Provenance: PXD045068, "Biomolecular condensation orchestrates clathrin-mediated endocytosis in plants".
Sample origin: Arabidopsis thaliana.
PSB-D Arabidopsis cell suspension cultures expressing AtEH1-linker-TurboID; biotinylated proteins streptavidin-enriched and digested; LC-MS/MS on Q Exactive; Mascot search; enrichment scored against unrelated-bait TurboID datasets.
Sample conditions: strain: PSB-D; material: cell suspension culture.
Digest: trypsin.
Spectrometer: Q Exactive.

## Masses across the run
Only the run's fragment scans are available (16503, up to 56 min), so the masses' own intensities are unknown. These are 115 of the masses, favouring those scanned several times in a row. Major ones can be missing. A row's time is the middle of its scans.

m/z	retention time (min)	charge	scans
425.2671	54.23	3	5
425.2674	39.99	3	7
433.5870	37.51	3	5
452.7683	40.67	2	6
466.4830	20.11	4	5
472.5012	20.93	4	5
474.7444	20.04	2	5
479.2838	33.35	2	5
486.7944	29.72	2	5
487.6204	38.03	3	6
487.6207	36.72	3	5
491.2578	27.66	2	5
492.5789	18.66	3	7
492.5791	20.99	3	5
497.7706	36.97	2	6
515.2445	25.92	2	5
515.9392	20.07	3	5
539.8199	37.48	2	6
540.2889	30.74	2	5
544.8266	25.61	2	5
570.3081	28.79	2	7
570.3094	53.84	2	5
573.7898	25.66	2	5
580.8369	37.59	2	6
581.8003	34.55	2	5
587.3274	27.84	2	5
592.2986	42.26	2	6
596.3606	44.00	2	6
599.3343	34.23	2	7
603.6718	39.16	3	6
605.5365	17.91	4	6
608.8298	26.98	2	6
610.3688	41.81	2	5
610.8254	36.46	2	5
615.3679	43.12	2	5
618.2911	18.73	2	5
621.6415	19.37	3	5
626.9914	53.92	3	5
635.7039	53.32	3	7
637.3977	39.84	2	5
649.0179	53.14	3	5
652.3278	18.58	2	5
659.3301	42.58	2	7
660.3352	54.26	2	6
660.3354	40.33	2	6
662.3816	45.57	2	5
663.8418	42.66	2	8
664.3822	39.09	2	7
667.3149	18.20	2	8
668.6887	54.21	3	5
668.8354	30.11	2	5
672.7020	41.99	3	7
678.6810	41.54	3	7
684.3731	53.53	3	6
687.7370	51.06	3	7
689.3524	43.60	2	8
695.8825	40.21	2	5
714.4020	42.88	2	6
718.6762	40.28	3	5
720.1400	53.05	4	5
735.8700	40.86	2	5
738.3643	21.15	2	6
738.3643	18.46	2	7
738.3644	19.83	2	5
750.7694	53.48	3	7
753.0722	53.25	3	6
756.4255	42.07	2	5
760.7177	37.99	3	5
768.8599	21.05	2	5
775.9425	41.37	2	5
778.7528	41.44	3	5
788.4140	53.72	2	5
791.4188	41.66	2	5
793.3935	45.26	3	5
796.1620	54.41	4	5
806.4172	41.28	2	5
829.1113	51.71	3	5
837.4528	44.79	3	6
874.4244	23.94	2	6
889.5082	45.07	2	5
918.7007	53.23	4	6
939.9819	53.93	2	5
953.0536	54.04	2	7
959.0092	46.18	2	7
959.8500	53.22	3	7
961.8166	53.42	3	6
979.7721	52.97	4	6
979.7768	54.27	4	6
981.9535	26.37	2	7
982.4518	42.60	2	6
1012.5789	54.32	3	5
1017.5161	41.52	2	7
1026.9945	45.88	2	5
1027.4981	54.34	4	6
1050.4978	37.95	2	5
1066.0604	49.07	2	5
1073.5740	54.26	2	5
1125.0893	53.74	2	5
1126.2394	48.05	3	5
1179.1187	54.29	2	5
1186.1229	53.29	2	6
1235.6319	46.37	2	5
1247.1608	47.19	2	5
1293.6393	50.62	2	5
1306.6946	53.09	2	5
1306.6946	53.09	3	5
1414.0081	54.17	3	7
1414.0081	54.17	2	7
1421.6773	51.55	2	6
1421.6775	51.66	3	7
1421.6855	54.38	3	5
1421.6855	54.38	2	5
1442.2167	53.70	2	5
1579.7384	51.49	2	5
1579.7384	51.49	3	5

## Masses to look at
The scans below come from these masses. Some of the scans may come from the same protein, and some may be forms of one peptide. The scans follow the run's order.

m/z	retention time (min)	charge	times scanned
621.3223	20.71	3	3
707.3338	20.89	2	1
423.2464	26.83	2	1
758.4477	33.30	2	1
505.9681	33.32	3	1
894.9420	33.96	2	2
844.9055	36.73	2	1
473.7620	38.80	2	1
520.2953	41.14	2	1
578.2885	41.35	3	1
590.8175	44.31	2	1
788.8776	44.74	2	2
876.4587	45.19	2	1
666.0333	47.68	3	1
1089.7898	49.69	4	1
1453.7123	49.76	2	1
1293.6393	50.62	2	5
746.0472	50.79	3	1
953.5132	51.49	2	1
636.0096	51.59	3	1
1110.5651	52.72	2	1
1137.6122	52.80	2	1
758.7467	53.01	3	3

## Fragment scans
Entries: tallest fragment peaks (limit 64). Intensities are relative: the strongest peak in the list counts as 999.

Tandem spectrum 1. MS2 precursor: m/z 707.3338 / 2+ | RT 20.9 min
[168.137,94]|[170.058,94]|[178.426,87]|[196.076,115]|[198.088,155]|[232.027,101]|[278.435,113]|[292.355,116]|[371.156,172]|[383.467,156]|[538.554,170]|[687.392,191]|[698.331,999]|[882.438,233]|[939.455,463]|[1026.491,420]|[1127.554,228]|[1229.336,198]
Fragment annotation: 882.438 = y8, 939.455 = y9 +G, 1026.491 = y10 +S, 1127.554 = y11 +T, 198.088 = b2-H2O, 371.156 = b4-NH3, 698.331 = precursor-H2O²⁺
Ranking:
1. QSATSGGTVTYEGR [fairly confident, 90%]

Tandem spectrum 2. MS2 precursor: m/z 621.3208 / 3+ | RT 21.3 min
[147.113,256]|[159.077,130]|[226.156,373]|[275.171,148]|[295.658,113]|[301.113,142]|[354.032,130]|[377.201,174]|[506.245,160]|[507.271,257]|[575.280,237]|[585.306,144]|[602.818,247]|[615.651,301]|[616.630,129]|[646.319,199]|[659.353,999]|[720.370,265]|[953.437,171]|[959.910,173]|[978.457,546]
Fragment annotation: 147.113 = y1 +K, 377.201 = y3 +TE, 506.245 = y4 +E, 720.370 = y6 +TI, 978.457 = y8 +EE, 659.353 = b6, 507.271 = b9²⁺ +PKE, 615.651 = precursor-NH3³⁺, 226.156 = PK internal
Ranking:
1. RISSTNPKEETIETEK [fairly confident, 90%]

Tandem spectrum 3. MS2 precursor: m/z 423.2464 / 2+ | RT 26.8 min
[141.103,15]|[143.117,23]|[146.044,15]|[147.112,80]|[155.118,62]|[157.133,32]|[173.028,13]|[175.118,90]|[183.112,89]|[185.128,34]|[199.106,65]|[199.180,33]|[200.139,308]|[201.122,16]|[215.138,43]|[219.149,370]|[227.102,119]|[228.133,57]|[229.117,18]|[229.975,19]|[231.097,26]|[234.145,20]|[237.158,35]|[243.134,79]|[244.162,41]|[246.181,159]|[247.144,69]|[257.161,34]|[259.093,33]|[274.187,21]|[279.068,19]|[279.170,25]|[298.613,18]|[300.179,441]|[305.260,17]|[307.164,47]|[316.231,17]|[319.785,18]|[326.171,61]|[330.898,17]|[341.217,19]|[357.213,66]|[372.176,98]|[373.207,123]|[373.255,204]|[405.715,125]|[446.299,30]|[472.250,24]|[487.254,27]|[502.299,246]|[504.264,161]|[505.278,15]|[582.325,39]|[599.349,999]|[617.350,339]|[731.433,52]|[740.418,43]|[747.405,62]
Fragment annotation: 175.118 = y1 +R, 274.187 = y2 +V, 373.255 = y3 +V, 502.299 = y4 +E, 599.349 = y5 +P, 300.179 = y5²⁺, 247.144 = b2 +VF, 257.161 = y2-NH3, 582.325 = y5-NH3, 219.149 = a2, 199.106 = PE-CO internal, 201.122 = EV-CO internal, 227.102 = PE internal, 229.117 = EV internal, 326.171 = PEV internal
Ranking:
1. VFPEVVR [confident, 99%]

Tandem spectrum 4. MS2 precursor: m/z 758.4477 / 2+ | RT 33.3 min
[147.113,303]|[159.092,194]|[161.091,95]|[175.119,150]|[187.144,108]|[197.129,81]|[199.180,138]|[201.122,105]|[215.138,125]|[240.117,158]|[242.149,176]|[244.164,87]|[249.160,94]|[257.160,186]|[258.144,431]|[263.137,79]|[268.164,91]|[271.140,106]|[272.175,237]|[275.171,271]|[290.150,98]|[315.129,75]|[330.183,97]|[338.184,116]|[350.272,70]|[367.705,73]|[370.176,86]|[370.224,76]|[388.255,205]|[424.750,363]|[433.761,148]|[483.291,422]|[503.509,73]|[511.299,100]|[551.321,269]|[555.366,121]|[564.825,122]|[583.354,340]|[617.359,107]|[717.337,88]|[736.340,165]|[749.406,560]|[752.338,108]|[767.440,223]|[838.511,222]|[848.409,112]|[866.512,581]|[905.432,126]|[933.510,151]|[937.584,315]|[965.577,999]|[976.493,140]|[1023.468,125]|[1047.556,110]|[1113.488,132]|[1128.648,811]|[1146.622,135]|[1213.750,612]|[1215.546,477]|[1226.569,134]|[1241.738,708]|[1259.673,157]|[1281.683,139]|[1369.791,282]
Fragment annotation: 147.113 = y1 +K, 275.171 = y2 +Q, 388.255 = y3 +I, 551.321 = y4 +Y, 583.354 = b5, 767.440 = b7 +PS, 866.512 = b8 +V, 433.761 = b8²⁺, 965.577 = b9 +V, 483.291 = b9²⁺, 1128.648 = b10 +Y, 564.825 = b10²⁺, 1241.738 = b11 +I, 1369.791 = b12 +Q, 257.160 = y2-H2O, 258.144 = y2-NH3, 424.750 = b8-H2O²⁺, 838.511 = a8, 937.584 = a9, 242.149 = IQ internal, 263.137 = VY internal
Ranking:
1. REAILPSVVYIQK [confident, 99%]

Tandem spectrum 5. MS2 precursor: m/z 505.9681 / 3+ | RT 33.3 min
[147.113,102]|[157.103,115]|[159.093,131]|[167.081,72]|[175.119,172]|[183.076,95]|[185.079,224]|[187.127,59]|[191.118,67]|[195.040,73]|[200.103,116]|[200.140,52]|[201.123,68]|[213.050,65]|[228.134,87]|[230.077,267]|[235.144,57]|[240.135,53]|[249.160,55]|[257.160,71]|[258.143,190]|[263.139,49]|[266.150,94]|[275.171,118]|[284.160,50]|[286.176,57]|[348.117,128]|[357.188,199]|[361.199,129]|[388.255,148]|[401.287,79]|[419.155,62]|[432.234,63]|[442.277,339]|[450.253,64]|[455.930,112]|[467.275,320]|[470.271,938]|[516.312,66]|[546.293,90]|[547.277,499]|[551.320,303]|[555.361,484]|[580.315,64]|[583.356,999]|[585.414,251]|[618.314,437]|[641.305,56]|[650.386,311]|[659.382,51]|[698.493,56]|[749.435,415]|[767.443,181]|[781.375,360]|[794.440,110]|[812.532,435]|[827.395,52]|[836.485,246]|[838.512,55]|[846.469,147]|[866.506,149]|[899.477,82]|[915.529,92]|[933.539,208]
The same neutral mass as scan 4, at another charge and at about the same time. Shared peaks include scan 4's b5, b7, b8, y1, y2, y3 and y4.
Fragment annotation: 147.113 = y1 +K, 275.171 = y2 +Q, 388.255 = y3 +I, 551.320 = y4 +Y, 650.386 = y5 +V, 836.485 = y7 +SV, 933.539 = y8 +P, 467.275 = y8²⁺, 357.188 = b3 +REA, 470.271 = b4 +I, 583.356 = b5 +L, 767.443 = b7 +PS, 866.506 = b8 +V, 257.160 = y2-H2O, 258.143 = y2-NH3, 915.529 = y8-H2O, 749.435 = b7-H2O, 442.277 = a4, 555.361 = a5, 838.512 = a8, 235.144 = VY-CO internal, 263.139 = VY internal, 266.150 = PSV-H2O internal, 284.160 = PSV internal, 286.176 = SVV internal, 546.293 = PSVVY internal
Ranking:
1. REAILPSVVYIQK [confident, 99%]

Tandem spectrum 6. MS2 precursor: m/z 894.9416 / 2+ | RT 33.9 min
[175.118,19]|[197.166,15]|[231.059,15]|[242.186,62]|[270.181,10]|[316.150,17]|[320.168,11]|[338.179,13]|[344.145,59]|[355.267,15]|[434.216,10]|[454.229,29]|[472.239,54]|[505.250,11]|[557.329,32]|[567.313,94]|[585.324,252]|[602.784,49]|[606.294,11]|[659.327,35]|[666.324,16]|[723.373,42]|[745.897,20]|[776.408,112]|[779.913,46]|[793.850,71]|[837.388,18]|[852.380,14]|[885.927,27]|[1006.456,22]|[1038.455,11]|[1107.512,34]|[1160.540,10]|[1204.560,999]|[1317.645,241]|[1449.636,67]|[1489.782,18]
Fragment annotation: 175.118 = y1 +R, 434.216 = y3 +QM, 505.250 = y4 +A, 776.408 = y7 +GLT, 1006.456 = y9 +DD, 1107.512 = y10 +T, 1204.560 = y11 +P, 602.784 = y11²⁺, 1317.645 = y12 +L, 659.327 = y12²⁺, 723.373 = y13²⁺ +K, 779.913 = y14²⁺ +L, 231.059 = b2 +DD, 344.145 = b3 +L, 472.239 = b4 +K, 585.324 = b5 +L, 454.229 = b4-H2O, 567.313 = b5-H2O, 316.150 = a3, 557.329 = a5, 885.927 = precursor-H2O²⁺, 242.186 = LK internal, 355.267 = LKL internal
Ranking:
1. DDLKLPTDDGLTAQMR [confident, 99%]

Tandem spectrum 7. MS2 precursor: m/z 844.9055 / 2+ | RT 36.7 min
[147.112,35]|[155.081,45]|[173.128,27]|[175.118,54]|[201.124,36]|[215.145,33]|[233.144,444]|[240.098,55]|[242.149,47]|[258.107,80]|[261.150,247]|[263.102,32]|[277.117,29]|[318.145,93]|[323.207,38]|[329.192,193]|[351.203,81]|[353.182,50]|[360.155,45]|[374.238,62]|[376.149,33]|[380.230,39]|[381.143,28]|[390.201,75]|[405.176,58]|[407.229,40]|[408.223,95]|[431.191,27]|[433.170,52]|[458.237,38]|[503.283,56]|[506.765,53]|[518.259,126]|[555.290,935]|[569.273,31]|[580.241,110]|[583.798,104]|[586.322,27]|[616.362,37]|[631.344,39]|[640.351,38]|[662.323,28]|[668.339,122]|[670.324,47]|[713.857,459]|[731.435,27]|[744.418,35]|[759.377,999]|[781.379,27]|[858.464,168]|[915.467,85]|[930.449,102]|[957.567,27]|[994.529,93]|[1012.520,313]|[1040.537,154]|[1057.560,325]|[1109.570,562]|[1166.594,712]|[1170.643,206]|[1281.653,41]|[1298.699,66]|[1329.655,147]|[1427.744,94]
Fragment annotation: 175.118 = y1 +R, 329.192 = y3 +PG, 458.237 = y4 +E, 662.323 = y6 +GF, 759.377 = y7 +P, 915.467 = y9 +GV, 1012.520 = y10 +P, 506.765 = y10²⁺, 1109.570 = y11 +P, 555.290 = y11²⁺, 1166.594 = y12 +G, 583.798 = y12²⁺, 1329.655 = y13 +Y, 713.857 = y14²⁺ +P, 263.102 = b2 +FD, 360.155 = b3 +P, 580.241 = b5 +YG, 155.081 = GP internal, 277.117 = FE internal, 318.145 = PYG internal, 351.203 = PPGV internal, 376.149 = DPY internal, 408.223 = PGVPG internal, 431.191 = PGFE internal, 433.170 = DPYG internal, 569.273 = PYGPPG internal
Ranking:
1. FDPYGPPGVPGFEPGR [confident, 99%]
Probably co-isolated: LFEQIQANQLENLK, 2+, precursor 844.45. Ions: 147.112 = y1, 374.238 = y3, 390.201 = b3, 503.283 = y4, 518.259 = b4, 616.362 = y5, 631.344 = b5, 744.418 = y6, 858.464 = y7, 1057.560 = y9, 1170.643 = y10, 1298.699 = y11, 1427.744 = y12

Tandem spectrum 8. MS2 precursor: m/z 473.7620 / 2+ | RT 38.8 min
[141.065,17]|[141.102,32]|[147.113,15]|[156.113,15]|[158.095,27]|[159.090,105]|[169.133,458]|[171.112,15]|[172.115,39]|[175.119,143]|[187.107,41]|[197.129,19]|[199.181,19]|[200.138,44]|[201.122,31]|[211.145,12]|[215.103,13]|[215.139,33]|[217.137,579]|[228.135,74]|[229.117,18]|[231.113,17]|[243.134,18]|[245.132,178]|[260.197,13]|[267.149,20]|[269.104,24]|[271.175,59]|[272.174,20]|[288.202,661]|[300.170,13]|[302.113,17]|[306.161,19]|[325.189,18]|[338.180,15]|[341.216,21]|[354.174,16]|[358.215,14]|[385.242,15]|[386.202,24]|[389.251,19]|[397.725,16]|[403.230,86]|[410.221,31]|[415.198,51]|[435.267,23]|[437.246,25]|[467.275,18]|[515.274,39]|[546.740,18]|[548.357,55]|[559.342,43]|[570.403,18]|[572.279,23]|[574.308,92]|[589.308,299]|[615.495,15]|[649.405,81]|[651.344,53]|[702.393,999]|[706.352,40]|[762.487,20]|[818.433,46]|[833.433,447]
Fragment annotation: 175.119 = y1 +R, 288.202 = y2 +L, 403.230 = y3 +D, 589.308 = y4 +W, 702.393 = y5 +L, 833.433 = y6 +M, 245.132 = b2 +IM, 358.215 = b3 +L, 158.095 = y1-NH3, 271.175 = y2-NH3, 386.202 = y3-NH3, 572.279 = y4-NH3, 217.137 = a2, 201.122 = DL-CO internal, 229.117 = DL internal, 272.174 = LW-CO internal, 300.170 = LW internal, 302.113 = WD internal, 415.198 = LWD internal, 159.090 = imm. W
Ranking:
1. IMLWDLR [confident, 99%]

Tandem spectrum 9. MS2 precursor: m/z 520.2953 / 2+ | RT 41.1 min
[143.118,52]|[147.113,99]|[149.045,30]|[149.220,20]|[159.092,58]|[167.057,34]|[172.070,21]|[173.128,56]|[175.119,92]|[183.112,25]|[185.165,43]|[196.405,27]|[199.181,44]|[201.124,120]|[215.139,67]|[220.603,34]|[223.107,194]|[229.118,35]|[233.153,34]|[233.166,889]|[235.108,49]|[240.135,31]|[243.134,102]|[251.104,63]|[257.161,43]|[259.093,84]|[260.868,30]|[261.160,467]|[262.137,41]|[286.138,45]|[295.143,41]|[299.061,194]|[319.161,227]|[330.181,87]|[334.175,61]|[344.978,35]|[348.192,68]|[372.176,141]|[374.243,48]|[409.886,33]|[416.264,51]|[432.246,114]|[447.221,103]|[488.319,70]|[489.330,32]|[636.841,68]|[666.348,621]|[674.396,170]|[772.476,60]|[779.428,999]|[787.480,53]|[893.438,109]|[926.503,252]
Fragment annotation: 147.113 = y1 +K, 262.137 = y2 +D, 319.161 = y3 +G, 432.246 = y4 +L, 666.348 = y6 +FS, 779.428 = y7 +L, 926.503 = y8 +F, 261.160 = b2 +LF, 374.243 = b3 +L, 233.166 = a2, 173.128 = SL-CO internal, 183.112 = SL-H2O internal, 201.124 = SL internal, 235.108 = FS internal, 286.138 = LGD internal, 330.181 = LFS-H2O internal, 348.192 = LFS internal
Ranking:
1. LFLFSLGDK [confident, 99%]

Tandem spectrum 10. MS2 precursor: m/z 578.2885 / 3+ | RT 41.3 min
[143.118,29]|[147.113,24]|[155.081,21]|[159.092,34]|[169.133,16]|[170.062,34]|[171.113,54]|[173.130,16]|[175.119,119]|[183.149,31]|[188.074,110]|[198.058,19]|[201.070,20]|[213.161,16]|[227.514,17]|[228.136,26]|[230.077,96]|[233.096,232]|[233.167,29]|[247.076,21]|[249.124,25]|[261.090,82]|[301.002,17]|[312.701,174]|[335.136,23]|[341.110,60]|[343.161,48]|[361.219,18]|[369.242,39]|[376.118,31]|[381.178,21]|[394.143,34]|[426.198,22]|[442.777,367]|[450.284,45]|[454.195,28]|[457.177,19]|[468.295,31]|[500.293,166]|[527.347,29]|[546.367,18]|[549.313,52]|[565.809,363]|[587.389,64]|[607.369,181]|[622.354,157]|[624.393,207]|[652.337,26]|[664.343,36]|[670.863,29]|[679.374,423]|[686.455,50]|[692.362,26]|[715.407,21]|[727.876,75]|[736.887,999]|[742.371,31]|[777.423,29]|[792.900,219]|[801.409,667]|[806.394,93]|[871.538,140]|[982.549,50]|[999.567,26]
Fragment annotation: 175.119 = y1 +R, 527.347 = y4 +PVR, 624.393 = y5 +P, 312.701 = y5²⁺, 369.242 = y6²⁺ +L, 442.777 = y7²⁺ +F, 999.567 = y8 +D, 500.293 = y8²⁺, 565.809 = y9²⁺ +M, 622.354 = y10²⁺ +L, 679.374 = y11²⁺ +N, 736.887 = y12²⁺ +D, 801.409 = y13²⁺ +E, 261.090 = b2 +ME, 376.118 = b3 +D, 607.369 = y5-NH3, 982.549 = y8-NH3, 670.863 = y11-NH3²⁺, 727.876 = y12-H2O²⁺, 792.900 = y13-NH3²⁺, 233.096 = a2, 228.136 = NL internal, 230.077 = DN internal, 247.076 = MD internal, 343.161 = DNL internal, 394.143 = MDF internal, 450.284 = PPVR internal
Ranking:
1. MEDNLMDFLPPVRR [confident, 99%]

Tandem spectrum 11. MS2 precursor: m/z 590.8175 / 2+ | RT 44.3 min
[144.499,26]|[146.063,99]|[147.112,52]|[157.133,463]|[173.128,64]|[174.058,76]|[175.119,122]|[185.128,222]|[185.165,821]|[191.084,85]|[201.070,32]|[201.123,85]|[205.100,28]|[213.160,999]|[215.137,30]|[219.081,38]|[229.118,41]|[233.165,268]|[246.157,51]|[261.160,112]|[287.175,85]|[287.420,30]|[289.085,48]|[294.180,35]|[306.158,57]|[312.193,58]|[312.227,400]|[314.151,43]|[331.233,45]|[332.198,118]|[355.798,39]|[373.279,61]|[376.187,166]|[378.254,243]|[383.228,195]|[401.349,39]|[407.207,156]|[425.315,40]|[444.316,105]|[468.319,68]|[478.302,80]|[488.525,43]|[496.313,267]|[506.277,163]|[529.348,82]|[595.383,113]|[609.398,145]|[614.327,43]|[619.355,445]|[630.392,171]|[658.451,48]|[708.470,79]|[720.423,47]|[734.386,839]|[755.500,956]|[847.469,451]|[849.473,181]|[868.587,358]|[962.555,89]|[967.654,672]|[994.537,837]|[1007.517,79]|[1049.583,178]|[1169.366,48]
Fragment annotation: 147.112 = y1 +K, 331.233 = y3 +LA, 444.316 = y4 +L, 720.423 = y6 +EF, 849.473 = y7 +E, 962.555 = y8 +L, 1049.583 = y9 +S, 219.081 = b2 +MS, 201.123 = y2-NH3, 201.070 = b2-H2O, 314.151 = b3-H2O, 191.084 = a2
Ranking:
1. MSLEEFLLAK [fairly confident, 90%]
Probably co-isolated: AIFLDLVTMR, 2+, precursor 589.83. Ions: 175.119 = y1, 185.128 = b2, 306.158 = y2, 332.198 = b3, 407.207 = y3, 506.277 = y4, 619.355 = y5, 734.386 = y6, 847.469 = y7, 994.537 = y8

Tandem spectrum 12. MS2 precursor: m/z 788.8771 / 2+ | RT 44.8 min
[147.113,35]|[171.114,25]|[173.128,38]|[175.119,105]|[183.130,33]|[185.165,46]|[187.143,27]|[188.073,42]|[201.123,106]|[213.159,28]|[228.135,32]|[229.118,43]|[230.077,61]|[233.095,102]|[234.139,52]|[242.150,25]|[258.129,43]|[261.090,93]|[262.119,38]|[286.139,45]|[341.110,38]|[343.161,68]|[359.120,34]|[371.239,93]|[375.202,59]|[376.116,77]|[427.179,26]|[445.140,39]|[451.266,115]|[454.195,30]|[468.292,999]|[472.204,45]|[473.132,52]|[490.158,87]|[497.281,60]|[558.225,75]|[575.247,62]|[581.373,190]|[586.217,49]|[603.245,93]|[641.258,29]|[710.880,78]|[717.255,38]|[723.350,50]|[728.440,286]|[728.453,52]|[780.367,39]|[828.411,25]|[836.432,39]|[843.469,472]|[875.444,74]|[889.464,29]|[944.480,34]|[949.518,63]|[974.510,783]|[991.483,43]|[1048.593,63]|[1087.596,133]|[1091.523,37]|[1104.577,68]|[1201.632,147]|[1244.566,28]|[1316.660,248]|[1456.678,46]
Against scan 10, this peptide measures about 156.10 Da lighter. The peaks in common include scan 10's b2, b3 and y1. Moved by the same mass, divided by the ion's charge: that scan's y4 to 371.239 (y3 here), y5 to 468.292 (y4 here), y8 to 843.469 (y7 here), y13²⁺ to 723.350 (y12²⁺ here).
Fragment annotation: 175.119 = y1 +R, 371.239 = y3 +PV, 468.292 = y4 +P, 581.373 = y5 +L, 728.440 = y6 +F, 843.469 = y7 +D, 974.510 = y8 +M, 1087.596 = y9 +L, 1201.632 = y10 +N, 1316.660 = y11 +D, 723.350 = y12²⁺ +E, 261.090 = b2 +ME, 376.116 = b3 +D, 490.158 = b4 +N, 603.245 = b5 +L, 451.266 = y4-NH3, 473.132 = b4-NH3, 586.217 = b5-NH3, 717.255 = b6-NH3, 233.095 = a2, 575.247 = a5, 780.367 = precursor-NH3²⁺, 228.135 = NL internal, 230.077 = DN internal, 341.110 = EDN-H2O internal, 343.161 = DNL internal, 359.120 = EDN internal, 472.204 = EDNL internal
Ranking:
1. MEDNLMDFLPPVR [confident, 99%]

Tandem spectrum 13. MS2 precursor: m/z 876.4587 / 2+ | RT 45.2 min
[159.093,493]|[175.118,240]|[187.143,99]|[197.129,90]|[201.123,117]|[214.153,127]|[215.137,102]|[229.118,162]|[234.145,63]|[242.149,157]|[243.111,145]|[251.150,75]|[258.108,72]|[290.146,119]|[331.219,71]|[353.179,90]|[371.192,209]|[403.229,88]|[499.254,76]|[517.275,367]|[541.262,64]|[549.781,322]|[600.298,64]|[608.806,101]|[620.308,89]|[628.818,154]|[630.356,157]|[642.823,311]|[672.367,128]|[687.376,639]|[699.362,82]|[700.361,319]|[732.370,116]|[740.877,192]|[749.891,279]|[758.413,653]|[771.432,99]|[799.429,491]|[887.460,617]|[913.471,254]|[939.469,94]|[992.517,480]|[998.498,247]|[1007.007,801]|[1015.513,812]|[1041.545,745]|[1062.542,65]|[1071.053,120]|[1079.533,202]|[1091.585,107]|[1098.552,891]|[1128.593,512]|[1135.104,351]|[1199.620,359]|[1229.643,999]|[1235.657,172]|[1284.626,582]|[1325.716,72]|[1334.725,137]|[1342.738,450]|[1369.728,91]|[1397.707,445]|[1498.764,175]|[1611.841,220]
Fragment annotation: none
Ranking: unknown
Part of the spectrum fits: RVEESVVNQGWITLQEAGINLDR, 3+, precursor 876.12. Ions: 175.118 = y1, 290.146 = y2, 403.229 = y3, 517.275 = y4, 630.356 = y5, 687.376 = y6, 700.361 = b6, 758.413 = y7, 799.429 = b7, 887.460 = y8, 913.471 = b8, 1015.513 = y9, 1098.552 = b10, 1128.593 = y10, 1229.643 = y11, 1284.626 = b11, 1342.738 = y12, 1498.764 = b13, 1611.841 = b14

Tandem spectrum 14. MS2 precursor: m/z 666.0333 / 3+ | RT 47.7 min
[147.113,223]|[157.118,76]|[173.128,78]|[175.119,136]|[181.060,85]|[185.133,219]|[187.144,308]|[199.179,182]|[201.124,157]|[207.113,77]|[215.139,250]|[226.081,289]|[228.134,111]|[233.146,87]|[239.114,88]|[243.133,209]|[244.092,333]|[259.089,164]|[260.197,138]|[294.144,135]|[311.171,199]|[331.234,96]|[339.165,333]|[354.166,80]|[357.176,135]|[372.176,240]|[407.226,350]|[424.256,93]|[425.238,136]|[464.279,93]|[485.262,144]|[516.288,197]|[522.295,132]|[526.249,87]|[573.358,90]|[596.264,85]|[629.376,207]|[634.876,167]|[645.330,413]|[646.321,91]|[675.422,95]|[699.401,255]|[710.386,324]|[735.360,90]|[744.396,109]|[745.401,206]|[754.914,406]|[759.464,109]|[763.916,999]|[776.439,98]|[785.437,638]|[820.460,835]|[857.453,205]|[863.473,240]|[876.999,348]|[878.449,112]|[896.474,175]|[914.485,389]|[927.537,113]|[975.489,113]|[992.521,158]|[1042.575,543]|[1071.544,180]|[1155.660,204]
Fragment annotation: 147.113 = y1 +K, 260.197 = y2 +I, 331.234 = y3 +A, 573.358 = y5 +EL, 785.437 = y7 +PD, 914.485 = y8 +E, 1042.575 = y9 +K, 1155.660 = y10 +L, 634.876 = y11²⁺ +L, 699.401 = y12²⁺ +E, 763.916 = y13²⁺ +E, 820.460 = y14²⁺ +I, 876.999 = y15²⁺ +L, 244.092 = b2 +EN, 357.176 = b3 +L, 896.474 = y8-H2O, 754.914 = y13-H2O²⁺, 226.081 = b2-H2O, 339.165 = b3-H2O, 215.139 = IE-CO internal, 228.134 = NL internal, 243.133 = IE internal, 354.166 = IEE-H2O internal, 372.176 = IEE internal, 485.262 = LIEE internal, 526.249 = PDELA internal
Ranking:
1. ENLIEELLKEPDELAIK [confident, 99%]

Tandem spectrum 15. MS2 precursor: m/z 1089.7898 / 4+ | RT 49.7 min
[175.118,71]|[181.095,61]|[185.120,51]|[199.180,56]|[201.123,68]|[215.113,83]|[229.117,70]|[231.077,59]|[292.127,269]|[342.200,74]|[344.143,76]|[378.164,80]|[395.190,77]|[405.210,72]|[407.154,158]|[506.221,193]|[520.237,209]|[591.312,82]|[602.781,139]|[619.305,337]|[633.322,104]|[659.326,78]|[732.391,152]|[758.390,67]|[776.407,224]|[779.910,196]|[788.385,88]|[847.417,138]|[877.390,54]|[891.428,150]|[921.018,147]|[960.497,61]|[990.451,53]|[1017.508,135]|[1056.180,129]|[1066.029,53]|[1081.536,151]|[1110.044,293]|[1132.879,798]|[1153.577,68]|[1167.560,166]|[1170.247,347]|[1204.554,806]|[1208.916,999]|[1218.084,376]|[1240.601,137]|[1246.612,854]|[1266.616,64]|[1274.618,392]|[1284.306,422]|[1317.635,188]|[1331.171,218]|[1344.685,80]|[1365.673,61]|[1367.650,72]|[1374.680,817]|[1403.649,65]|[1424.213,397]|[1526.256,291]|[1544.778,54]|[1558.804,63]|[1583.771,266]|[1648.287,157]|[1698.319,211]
Against scan 6, this peptide measures about 2567.26 Da heavier. Shared peaks include scan 6's y1, y7, y11, y11²⁺, y12, y12²⁺ and y14²⁺.
Fragment annotation: 175.118 = y1 +R, 776.407 = y7, 891.428 = y8 +D, 1204.554 = y11 +PTD, 602.781 = y11²⁺, 1317.635 = y12 +L, 659.326 = y12²⁺, 1558.804 = y14 +LK, 779.910 = y14²⁺, 1110.044 = y21²⁺, 1167.560 = y22²⁺ +D, 1218.084 = y23²⁺ +T, 1274.618 = y24²⁺ +L, 1331.171 = y25²⁺ +L, 1374.680 = y26²⁺ +S, 1424.213 = y27²⁺ +V, 1526.256 = y29²⁺ +GF, 1583.771 = y30²⁺ +D, 1056.180 = y30³⁺, 1648.287 = y31²⁺ +E, 1132.879 = y32³⁺ +T, 1208.916 = y34³⁺ +DI, 1246.612 = y35³⁺ +I, 1284.306 = y36³⁺ +L, 378.164 = b3 +VDY, 506.221 = b4 +Q, 619.305 = b5 +L, 732.391 = b6 +I, 847.417 = b7 +D, 960.497 = b8 +I, 758.390 = y7-H2O, 1365.673 = y26-H2O²⁺, 591.312 = a5, 201.123 = SL internal, 229.117 = ID internal, 292.127 = YQ internal, 342.200 = LID internal, 344.143 = DDL internal, 405.210 = YQL internal, 407.154 = DYQ internal, 520.237 = DYQL internal
Ranking:
1. VDYQLIDITEDGFVSLLTDSGGTKDDLKLPTDDGLTAQMR [confident, 99%]

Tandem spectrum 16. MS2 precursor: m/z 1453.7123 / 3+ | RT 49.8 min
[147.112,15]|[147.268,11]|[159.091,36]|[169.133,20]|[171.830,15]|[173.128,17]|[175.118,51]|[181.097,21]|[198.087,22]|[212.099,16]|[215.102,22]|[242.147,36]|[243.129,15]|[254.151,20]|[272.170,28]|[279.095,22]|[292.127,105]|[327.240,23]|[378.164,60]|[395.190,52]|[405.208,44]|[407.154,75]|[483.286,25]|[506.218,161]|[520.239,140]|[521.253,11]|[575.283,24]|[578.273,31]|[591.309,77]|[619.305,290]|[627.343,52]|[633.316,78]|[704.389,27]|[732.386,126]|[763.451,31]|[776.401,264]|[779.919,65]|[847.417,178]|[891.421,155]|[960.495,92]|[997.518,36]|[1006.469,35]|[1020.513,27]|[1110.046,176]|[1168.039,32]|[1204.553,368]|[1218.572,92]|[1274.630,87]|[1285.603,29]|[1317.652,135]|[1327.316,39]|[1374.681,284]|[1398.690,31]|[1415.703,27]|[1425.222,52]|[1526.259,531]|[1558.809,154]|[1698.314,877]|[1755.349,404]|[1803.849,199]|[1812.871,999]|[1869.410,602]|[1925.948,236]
Fragment annotation: 175.118 = y1 +R, 776.401 = y7, 891.421 = y8 +D, 1006.469 = y9 +D, 1204.553 = y11 +PT, 1317.652 = y12 +L, 1558.809 = y14 +LK, 779.919 = y14²⁺, 1110.046 = y21²⁺, 1274.630 = y24²⁺ +LTD, 1374.681 = y26²⁺ +SL, 1526.259 = y29²⁺ +GFV, 1755.349 = y33²⁺, 1812.871 = y34²⁺ +D, 1869.410 = y35²⁺ +I, 1925.948 = y36²⁺ +L, 215.102 = b2 +VD, 378.164 = b3 +Y, 506.218 = b4 +Q, 619.305 = b5 +L, 732.386 = b6 +I, 847.417 = b7 +D, 960.495 = b8 +I, 1415.703 = y27-NH3²⁺, 1803.849 = y34-H2O²⁺, 591.309 = a5, 704.389 = a6, 242.147 = QL internal, 279.095 = DY internal, 292.127 = YQ internal, 405.208 = YQL internal, 407.154 = DYQ internal, 520.239 = DYQL internal
Ranking:
1. VDYQLIDITEDGFVSLLTDSGGTKDDLKLPTDDGLTAQMR with an M+3 precursor [fairly confident, 90%]

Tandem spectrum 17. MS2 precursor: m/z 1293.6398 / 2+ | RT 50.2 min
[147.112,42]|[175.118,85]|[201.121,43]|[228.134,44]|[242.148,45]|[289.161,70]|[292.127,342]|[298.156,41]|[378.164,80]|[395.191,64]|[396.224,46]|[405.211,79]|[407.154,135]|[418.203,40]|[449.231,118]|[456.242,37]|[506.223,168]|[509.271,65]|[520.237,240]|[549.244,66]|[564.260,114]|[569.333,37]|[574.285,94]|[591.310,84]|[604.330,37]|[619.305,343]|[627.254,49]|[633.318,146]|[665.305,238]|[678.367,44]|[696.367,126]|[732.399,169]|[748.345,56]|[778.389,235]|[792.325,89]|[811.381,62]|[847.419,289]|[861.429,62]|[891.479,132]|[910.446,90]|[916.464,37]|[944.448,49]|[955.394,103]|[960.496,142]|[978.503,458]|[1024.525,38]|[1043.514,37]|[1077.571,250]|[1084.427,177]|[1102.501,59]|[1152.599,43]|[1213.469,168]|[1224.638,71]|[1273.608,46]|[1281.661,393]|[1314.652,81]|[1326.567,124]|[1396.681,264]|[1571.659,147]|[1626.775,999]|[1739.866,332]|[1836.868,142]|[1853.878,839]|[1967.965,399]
Compared with scan 15, this peptide measures about 1769.87 Da lighter. Recurring here: that scan's b3, b4, b5, b7 and b8.
Fragment annotation: 147.112 = y1 +K, 449.231 = y5, 564.260 = y6 +D, 665.305 = y7 +T, 778.389 = y8 +L, 891.479 = y9 +L, 978.503 = y10 +S, 1077.571 = y11 +V, 1224.638 = y12 +F, 1281.661 = y13 +G, 1396.681 = y14 +D, 1626.775 = y16 +TE, 1739.866 = y17 +I, 1967.965 = y19 +ID, 378.164 = b3 +VDY, 506.223 = b4 +Q, 619.305 = b5 +L, 847.419 = b7 +ID, 960.496 = b8 +I, 861.429 = y17-H2O²⁺, 1836.868 = y18-H2O, 591.310 = a5, 201.121 = SL internal, 242.148 = QL internal, 292.127 = YQ internal, 405.211 = YQL internal, 407.154 = DYQ internal, 520.237 = DYQL internal
Ranking:
1. VDYQLIDITEDGFVSLLTDSGGTK [confident, 99%]

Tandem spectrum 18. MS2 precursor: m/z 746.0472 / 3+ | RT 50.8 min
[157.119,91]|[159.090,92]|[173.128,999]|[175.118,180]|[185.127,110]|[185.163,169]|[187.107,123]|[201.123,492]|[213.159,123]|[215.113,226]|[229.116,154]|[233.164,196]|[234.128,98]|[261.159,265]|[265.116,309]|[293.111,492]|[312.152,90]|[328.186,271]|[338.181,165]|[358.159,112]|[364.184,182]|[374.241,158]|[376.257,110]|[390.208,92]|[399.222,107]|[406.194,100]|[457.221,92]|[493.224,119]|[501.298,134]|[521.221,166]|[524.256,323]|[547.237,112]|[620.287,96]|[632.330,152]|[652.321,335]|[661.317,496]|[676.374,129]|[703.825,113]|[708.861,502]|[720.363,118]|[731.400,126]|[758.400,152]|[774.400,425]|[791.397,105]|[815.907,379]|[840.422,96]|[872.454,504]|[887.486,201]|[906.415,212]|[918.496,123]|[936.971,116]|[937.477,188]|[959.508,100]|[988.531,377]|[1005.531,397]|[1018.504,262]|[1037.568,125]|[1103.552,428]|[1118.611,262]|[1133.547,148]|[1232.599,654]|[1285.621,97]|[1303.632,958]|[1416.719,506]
Fragment annotation: 175.118 = y1 +R, 338.181 = y2 +Y, 524.256 = y3 +W, 661.317 = y4 +H, 774.400 = y5 +L, 887.486 = y6 +I, 988.531 = y7 +T, 1103.552 = y8 +D, 1232.599 = y9 +E, 1303.632 = y10 +A, 652.321 = y10²⁺, 1416.719 = y11 +L, 708.861 = y11²⁺, 758.400 = y12²⁺ +V, 815.907 = y13²⁺ +D, 872.454 = y14²⁺ +L, 936.971 = y15²⁺ +E, 1018.504 = y16²⁺ +Y, 201.123 = b2 +SL, 364.184 = b3 +Y, 493.224 = b4 +E, 1285.621 = y10-H2O, 173.128 = a2, 185.127 = LA internal, 185.163 = VL-CO internal, 213.159 = VL internal, 229.116 = LD internal, 265.116 = YE-CO internal, 293.111 = YE internal, 328.186 = LDV internal, 358.159 = ELD internal, 399.222 = DVLA internal, 406.194 = LYE internal, 521.221 = YELD internal, 159.090 = imm. W, 937.477 = y15²⁺ M+1
Ranking:
1. SLYELDVLAEDTILHWYR [confident, 99%]

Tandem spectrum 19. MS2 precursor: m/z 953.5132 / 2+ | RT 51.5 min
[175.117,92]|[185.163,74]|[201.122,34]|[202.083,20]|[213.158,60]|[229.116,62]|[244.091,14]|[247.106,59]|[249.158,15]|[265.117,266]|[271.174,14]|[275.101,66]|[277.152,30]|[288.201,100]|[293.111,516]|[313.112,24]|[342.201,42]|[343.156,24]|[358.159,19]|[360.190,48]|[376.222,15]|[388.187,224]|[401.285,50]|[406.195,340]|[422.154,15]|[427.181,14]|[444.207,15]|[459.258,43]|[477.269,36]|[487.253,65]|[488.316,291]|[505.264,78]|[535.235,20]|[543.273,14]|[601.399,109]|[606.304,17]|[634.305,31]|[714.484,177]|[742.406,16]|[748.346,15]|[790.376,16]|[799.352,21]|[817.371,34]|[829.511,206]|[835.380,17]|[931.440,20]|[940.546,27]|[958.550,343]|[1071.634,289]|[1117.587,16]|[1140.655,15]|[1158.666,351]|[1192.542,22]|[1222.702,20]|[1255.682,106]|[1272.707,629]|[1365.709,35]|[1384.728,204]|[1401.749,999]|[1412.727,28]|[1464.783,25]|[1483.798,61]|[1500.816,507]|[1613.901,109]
Fragment annotation: 175.117 = y1 +R, 288.201 = y2 +L, 401.285 = y3 +I, 488.316 = y4 +S, 601.399 = y5 +I, 714.484 = y6 +L, 829.511 = y7 +D, 958.550 = y8 +E, 1071.634 = y9 +L, 1158.666 = y10 +S, 1272.707 = y11 +N, 1401.749 = y12 +E, 1500.816 = y13 +V, 1613.901 = y14 +L, 293.111 = b2 +EY, 406.195 = b3 +L, 505.264 = b4 +V, 634.305 = b5 +E, 748.346 = b6 +N, 835.380 = b7 +S, 271.174 = y2-NH3, 940.546 = y8-H2O, 1140.655 = y10-H2O, 1255.682 = y11-NH3, 1384.728 = y12-NH3, 1483.798 = y13-NH3, 742.406 = y13-NH3²⁺, 275.101 = b2-H2O, 388.187 = b3-H2O, 487.253 = b4-H2O, 817.371 = b7-H2O, 931.440 = b8-NH3, 265.117 = a2, 477.269 = a4, 185.163 = LV-CO internal, 201.122 = SL internal, 202.083 = NS internal, 213.158 = LV internal, 229.116 = VE internal, 244.091 = EN internal, 249.158 = YL-CO internal, 277.152 = YL internal, 342.201 = LVE internal, 343.156 = VEN internal, 358.159 = LED internal, 376.222 = YLV internal, 444.207 = ENSL internal
Ranking:
1. EYLVENSLEDLISILR [confident, 99%]

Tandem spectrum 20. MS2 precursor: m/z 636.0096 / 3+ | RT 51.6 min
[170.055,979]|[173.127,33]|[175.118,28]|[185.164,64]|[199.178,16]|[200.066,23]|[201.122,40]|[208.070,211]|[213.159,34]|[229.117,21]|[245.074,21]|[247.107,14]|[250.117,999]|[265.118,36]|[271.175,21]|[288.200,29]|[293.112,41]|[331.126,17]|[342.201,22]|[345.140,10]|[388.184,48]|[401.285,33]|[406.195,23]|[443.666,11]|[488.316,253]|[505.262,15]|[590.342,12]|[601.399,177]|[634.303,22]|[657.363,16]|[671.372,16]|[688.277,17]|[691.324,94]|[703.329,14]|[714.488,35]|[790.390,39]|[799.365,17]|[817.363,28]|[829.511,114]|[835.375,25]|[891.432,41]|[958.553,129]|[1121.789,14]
Same neutral mass as scan 19, at another charge and at about the same time. Shared peaks include scan 19's y1, y2, y3, y4, y5, y6, y7 and y8.
Fragment annotation: 175.118 = y1 +R, 288.200 = y2 +L, 401.285 = y3 +I, 488.316 = y4 +S, 601.399 = y5 +I, 714.488 = y6 +L, 829.511 = y7 +D, 958.553 = y8 +E, 293.112 = b2 +EY, 406.195 = b3 +L, 505.262 = b4 +V, 634.303 = b5 +E, 835.375 = b7 +NS, 271.175 = y2-NH3, 388.184 = b3-H2O, 817.363 = b7-H2O, 265.118 = a2, 331.126 = ENS internal, 342.201 = LVE internal
Ranking:
1. EYLVENSLEDLISILR [confident, 99%]

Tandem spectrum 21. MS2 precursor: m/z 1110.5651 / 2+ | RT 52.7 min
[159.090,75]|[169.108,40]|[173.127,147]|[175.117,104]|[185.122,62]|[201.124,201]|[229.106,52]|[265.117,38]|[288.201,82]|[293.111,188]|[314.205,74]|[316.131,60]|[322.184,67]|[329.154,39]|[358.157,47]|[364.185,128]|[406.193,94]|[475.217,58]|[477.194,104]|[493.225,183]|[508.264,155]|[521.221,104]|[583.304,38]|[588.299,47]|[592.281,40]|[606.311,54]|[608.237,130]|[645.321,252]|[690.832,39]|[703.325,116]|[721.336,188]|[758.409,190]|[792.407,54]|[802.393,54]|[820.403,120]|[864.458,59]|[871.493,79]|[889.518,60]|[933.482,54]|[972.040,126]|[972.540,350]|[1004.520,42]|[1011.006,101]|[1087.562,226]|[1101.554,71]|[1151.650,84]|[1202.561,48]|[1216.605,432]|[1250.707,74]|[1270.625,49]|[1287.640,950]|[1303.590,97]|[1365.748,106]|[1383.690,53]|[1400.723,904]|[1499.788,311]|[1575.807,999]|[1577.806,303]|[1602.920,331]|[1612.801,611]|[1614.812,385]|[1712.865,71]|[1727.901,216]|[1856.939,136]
Fragment annotation: 175.117 = y1 +R, 322.184 = y2 +F, 508.264 = y3 +W, 645.321 = y4 +H, 758.409 = y5 +L, 871.493 = y6 +I, 972.540 = y7 +T, 1087.562 = y8 +D, 1216.605 = y9 +E, 1287.640 = y10 +A, 1400.723 = y11 +L, 1499.788 = y12 +V, 1614.812 = y13 +D, 1727.901 = y14 +L, 864.458 = y14²⁺, 1856.939 = y15 +E, 201.124 = b2 +SL, 364.185 = b3 +Y, 493.225 = b4 +E, 606.311 = b5 +L, 721.336 = b6 +D, 820.403 = b7 +V, 933.482 = b8 +L, 1004.520 = b9 +A, 1575.807 = b14, 1712.865 = b15 +H, 1270.625 = y10-NH3, 1383.690 = y11-NH3, 475.217 = b4-H2O, 588.299 = b5-H2O, 703.325 = b6-H2O, 802.393 = b7-H2O, 173.127 = a2, 792.407 = a7, 1101.554 = precursor-H2O²⁺, 265.117 = YE-CO internal, 293.111 = YE internal, 358.157 = ELD internal, 406.193 = LYE internal, 521.221 = YELD internal, 159.090 = imm. W
Ranking:
1. SLYELDVLAEDTILHWFR [confident, 99%]
Probably co-isolated: MPSYEPVLTEFFWDMVTK, 2+, precursor 1110.52. Ions: 316.131 = b3, 608.237 = b5, 1303.590 = y10, 1612.801 = y13

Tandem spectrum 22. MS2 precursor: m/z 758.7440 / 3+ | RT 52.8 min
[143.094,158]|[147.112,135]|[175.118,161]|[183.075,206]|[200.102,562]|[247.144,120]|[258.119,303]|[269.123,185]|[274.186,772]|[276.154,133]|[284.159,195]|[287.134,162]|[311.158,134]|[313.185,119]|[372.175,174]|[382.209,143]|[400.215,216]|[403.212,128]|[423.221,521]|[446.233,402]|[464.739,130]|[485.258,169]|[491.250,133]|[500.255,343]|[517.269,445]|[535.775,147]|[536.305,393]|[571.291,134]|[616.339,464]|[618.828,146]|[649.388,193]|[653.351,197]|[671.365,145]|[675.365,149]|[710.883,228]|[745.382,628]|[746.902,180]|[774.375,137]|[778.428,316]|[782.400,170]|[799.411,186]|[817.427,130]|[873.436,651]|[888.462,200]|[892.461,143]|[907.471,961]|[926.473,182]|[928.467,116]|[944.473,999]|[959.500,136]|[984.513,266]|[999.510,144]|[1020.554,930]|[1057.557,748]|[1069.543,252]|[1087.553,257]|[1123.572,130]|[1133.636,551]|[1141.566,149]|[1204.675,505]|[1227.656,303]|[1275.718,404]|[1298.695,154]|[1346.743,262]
Fragment annotation: 147.112 = y1 +K, 276.154 = y2 +E, 423.221 = y3 +F, 536.305 = y4 +L, 649.388 = y5 +L, 778.428 = y6 +E, 907.471 = y7 +E, 1020.554 = y8 +I, 1133.636 = y9 +L, 1204.675 = y10 +A, 1275.718 = y11 +A, 1346.743 = y12 +A, 200.102 = b2 +AQ, 287.134 = b3 +S, 400.215 = b4 +I, 671.365 = b7 +ATV, 928.467 = b9 +EQ, 999.510 = b10 +A, 183.075 = b2-NH3, 269.123 = b3-H2O, 382.209 = b4-H2O, 782.400 = b8-H2O, 1123.572 = b12-H2O, 372.175 = IEE internal, 485.258 = LIEE internal
Ranking:
1. AQSIATVEQAAALIEELLFEK [confident, 99%]

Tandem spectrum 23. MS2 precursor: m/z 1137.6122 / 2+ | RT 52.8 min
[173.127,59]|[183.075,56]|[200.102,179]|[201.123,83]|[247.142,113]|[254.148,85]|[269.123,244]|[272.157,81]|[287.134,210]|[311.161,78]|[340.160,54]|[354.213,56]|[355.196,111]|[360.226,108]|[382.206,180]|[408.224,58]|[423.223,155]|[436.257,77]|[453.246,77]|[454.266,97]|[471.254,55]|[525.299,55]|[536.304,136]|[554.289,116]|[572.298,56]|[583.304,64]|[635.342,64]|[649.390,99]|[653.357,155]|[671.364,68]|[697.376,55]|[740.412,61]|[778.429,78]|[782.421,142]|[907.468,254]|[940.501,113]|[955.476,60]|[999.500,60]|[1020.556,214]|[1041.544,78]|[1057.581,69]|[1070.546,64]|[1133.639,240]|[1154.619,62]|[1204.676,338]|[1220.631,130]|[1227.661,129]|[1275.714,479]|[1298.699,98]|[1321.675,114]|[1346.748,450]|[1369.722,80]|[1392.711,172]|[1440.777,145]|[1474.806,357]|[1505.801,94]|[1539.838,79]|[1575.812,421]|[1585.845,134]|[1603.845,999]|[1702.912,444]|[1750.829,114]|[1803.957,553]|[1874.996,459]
Same neutral mass as scan 22, in a different charge state and at about the same time. The peaks in common include that scan's y5, y6, y7, y8, y9, y10, y11 and y12.
Fragment annotation: 423.223 = y3 +FEK, 536.304 = y4 +L, 649.390 = y5 +L, 778.429 = y6 +E, 907.468 = y7 +E, 1020.556 = y8 +I, 1133.639 = y9 +L, 1204.676 = y10 +A, 1275.714 = y11 +A, 1346.748 = y12 +A, 1474.806 = y13 +Q, 1603.845 = y14 +E, 1702.912 = y15 +V, 1803.957 = y16 +T, 1874.996 = y17 +A, 200.102 = b2 +AQ, 287.134 = b3 +S, 471.254 = b5 +IA, 572.298 = b6 +T, 671.364 = b7 +V, 999.500 = b10 +EQA, 1070.546 = b11 +A, 1585.845 = y14-H2O, 183.075 = b2-NH3, 269.123 = b3-H2O, 382.206 = b4-H2O, 453.246 = b5-H2O, 554.289 = b6-H2O, 653.357 = b7-H2O, 173.127 = SI-CO internal, 201.123 = SI internal, 254.148 = SIA-H2O internal, 272.157 = SIA internal
Ranking:
1. AQSIATVEQAAALIEELLFEK [confident, 99%]

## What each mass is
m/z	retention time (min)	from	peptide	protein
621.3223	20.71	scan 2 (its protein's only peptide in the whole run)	RISSTNPKEETIETEK	RBM25 (rests on one peptide)
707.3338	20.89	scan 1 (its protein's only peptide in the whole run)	QSATSGGTVTYEGR	AHL10 (rests on one peptide)
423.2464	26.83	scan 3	VFPEVVR	Gb|AAD26879.1 (Q9FG63)
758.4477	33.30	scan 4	REAILPSVVYIQK	Gb|AAD26879.1 (Q9FG63)
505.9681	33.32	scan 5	REAILPSVVYIQK	Gb|AAD26879.1 (Q9FG63)
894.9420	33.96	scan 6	DDLKLPTDDGLTAQMR	ELF5A-2
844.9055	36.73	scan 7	FDPYGPPGVPGFEPGR	At3g53970
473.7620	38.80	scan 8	IMLWDLR	WDR12
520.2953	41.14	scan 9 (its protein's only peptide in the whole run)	LFLFSLGDK	Retrotransposon gag domain-containing protein (A0A178U6R7) (rests on one peptide)
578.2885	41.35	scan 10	MEDNLMDFLPPVRR	Gb|AAD26879.1 (Q9FG63)
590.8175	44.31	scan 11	MSLEEFLLAK	WDR12
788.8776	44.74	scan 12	MEDNLMDFLPPVR	Gb|AAD26879.1 (Q9FG63)
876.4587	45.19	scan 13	no label	-
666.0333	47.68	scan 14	ENLIEELLKEPDELAIK	DRP3B
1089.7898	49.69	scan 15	VDYQLIDITEDGFVSLLTDSGGTKDDLKLPTDDGLTAQMR	ELF5A-2
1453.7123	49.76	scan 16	VDYQLIDITEDGFVSLLTDSGGTKDDLKLPTDDGLTAQMR with an M+3 precursor	ELF5A-2
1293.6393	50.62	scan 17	VDYQLIDITEDGFVSLLTDSGGTK	ELF5A-2
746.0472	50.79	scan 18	SLYELDVLAEDTILHWYR	a variant or close relative of Gb|AAD26879.1 (Q9FG63)
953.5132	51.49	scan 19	EYLVENSLEDLISILR	Gb|AAD26879.1 (Q9FG63)
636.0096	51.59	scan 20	EYLVENSLEDLISILR	Gb|AAD26879.1 (Q9FG63)
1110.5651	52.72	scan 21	SLYELDVLAEDTILHWFR	Gb|AAD26879.1 (Q9FG63)
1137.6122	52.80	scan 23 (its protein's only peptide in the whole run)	AQSIATVEQAAALIEELLFEK	ACP2 (rests on one peptide)
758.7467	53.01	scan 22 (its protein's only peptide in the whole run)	AQSIATVEQAAALIEELLFEK	ACP2 (rests on one peptide)

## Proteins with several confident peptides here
- Scans 3, 4, 5, 10, 12, 18, 19, 20 and 21: 7 peptides of Gb|AAD26879.1 (Q9FG63) or of its close relatives.
- Scans 6, 15, 16 and 17: 3 peptides of Eukaryotic translation initiation factor 5A-2 (ELF5A-2, Q93VP3). These scans cover residues 88-127 of its 159 residues.
- Scans 8 and 11: 2 peptides of Ribosome biogenesis protein WDR12 homolog (WDR12, Q9LF27). These scans cover residues 73-82 and 383-389 of its 433 residues.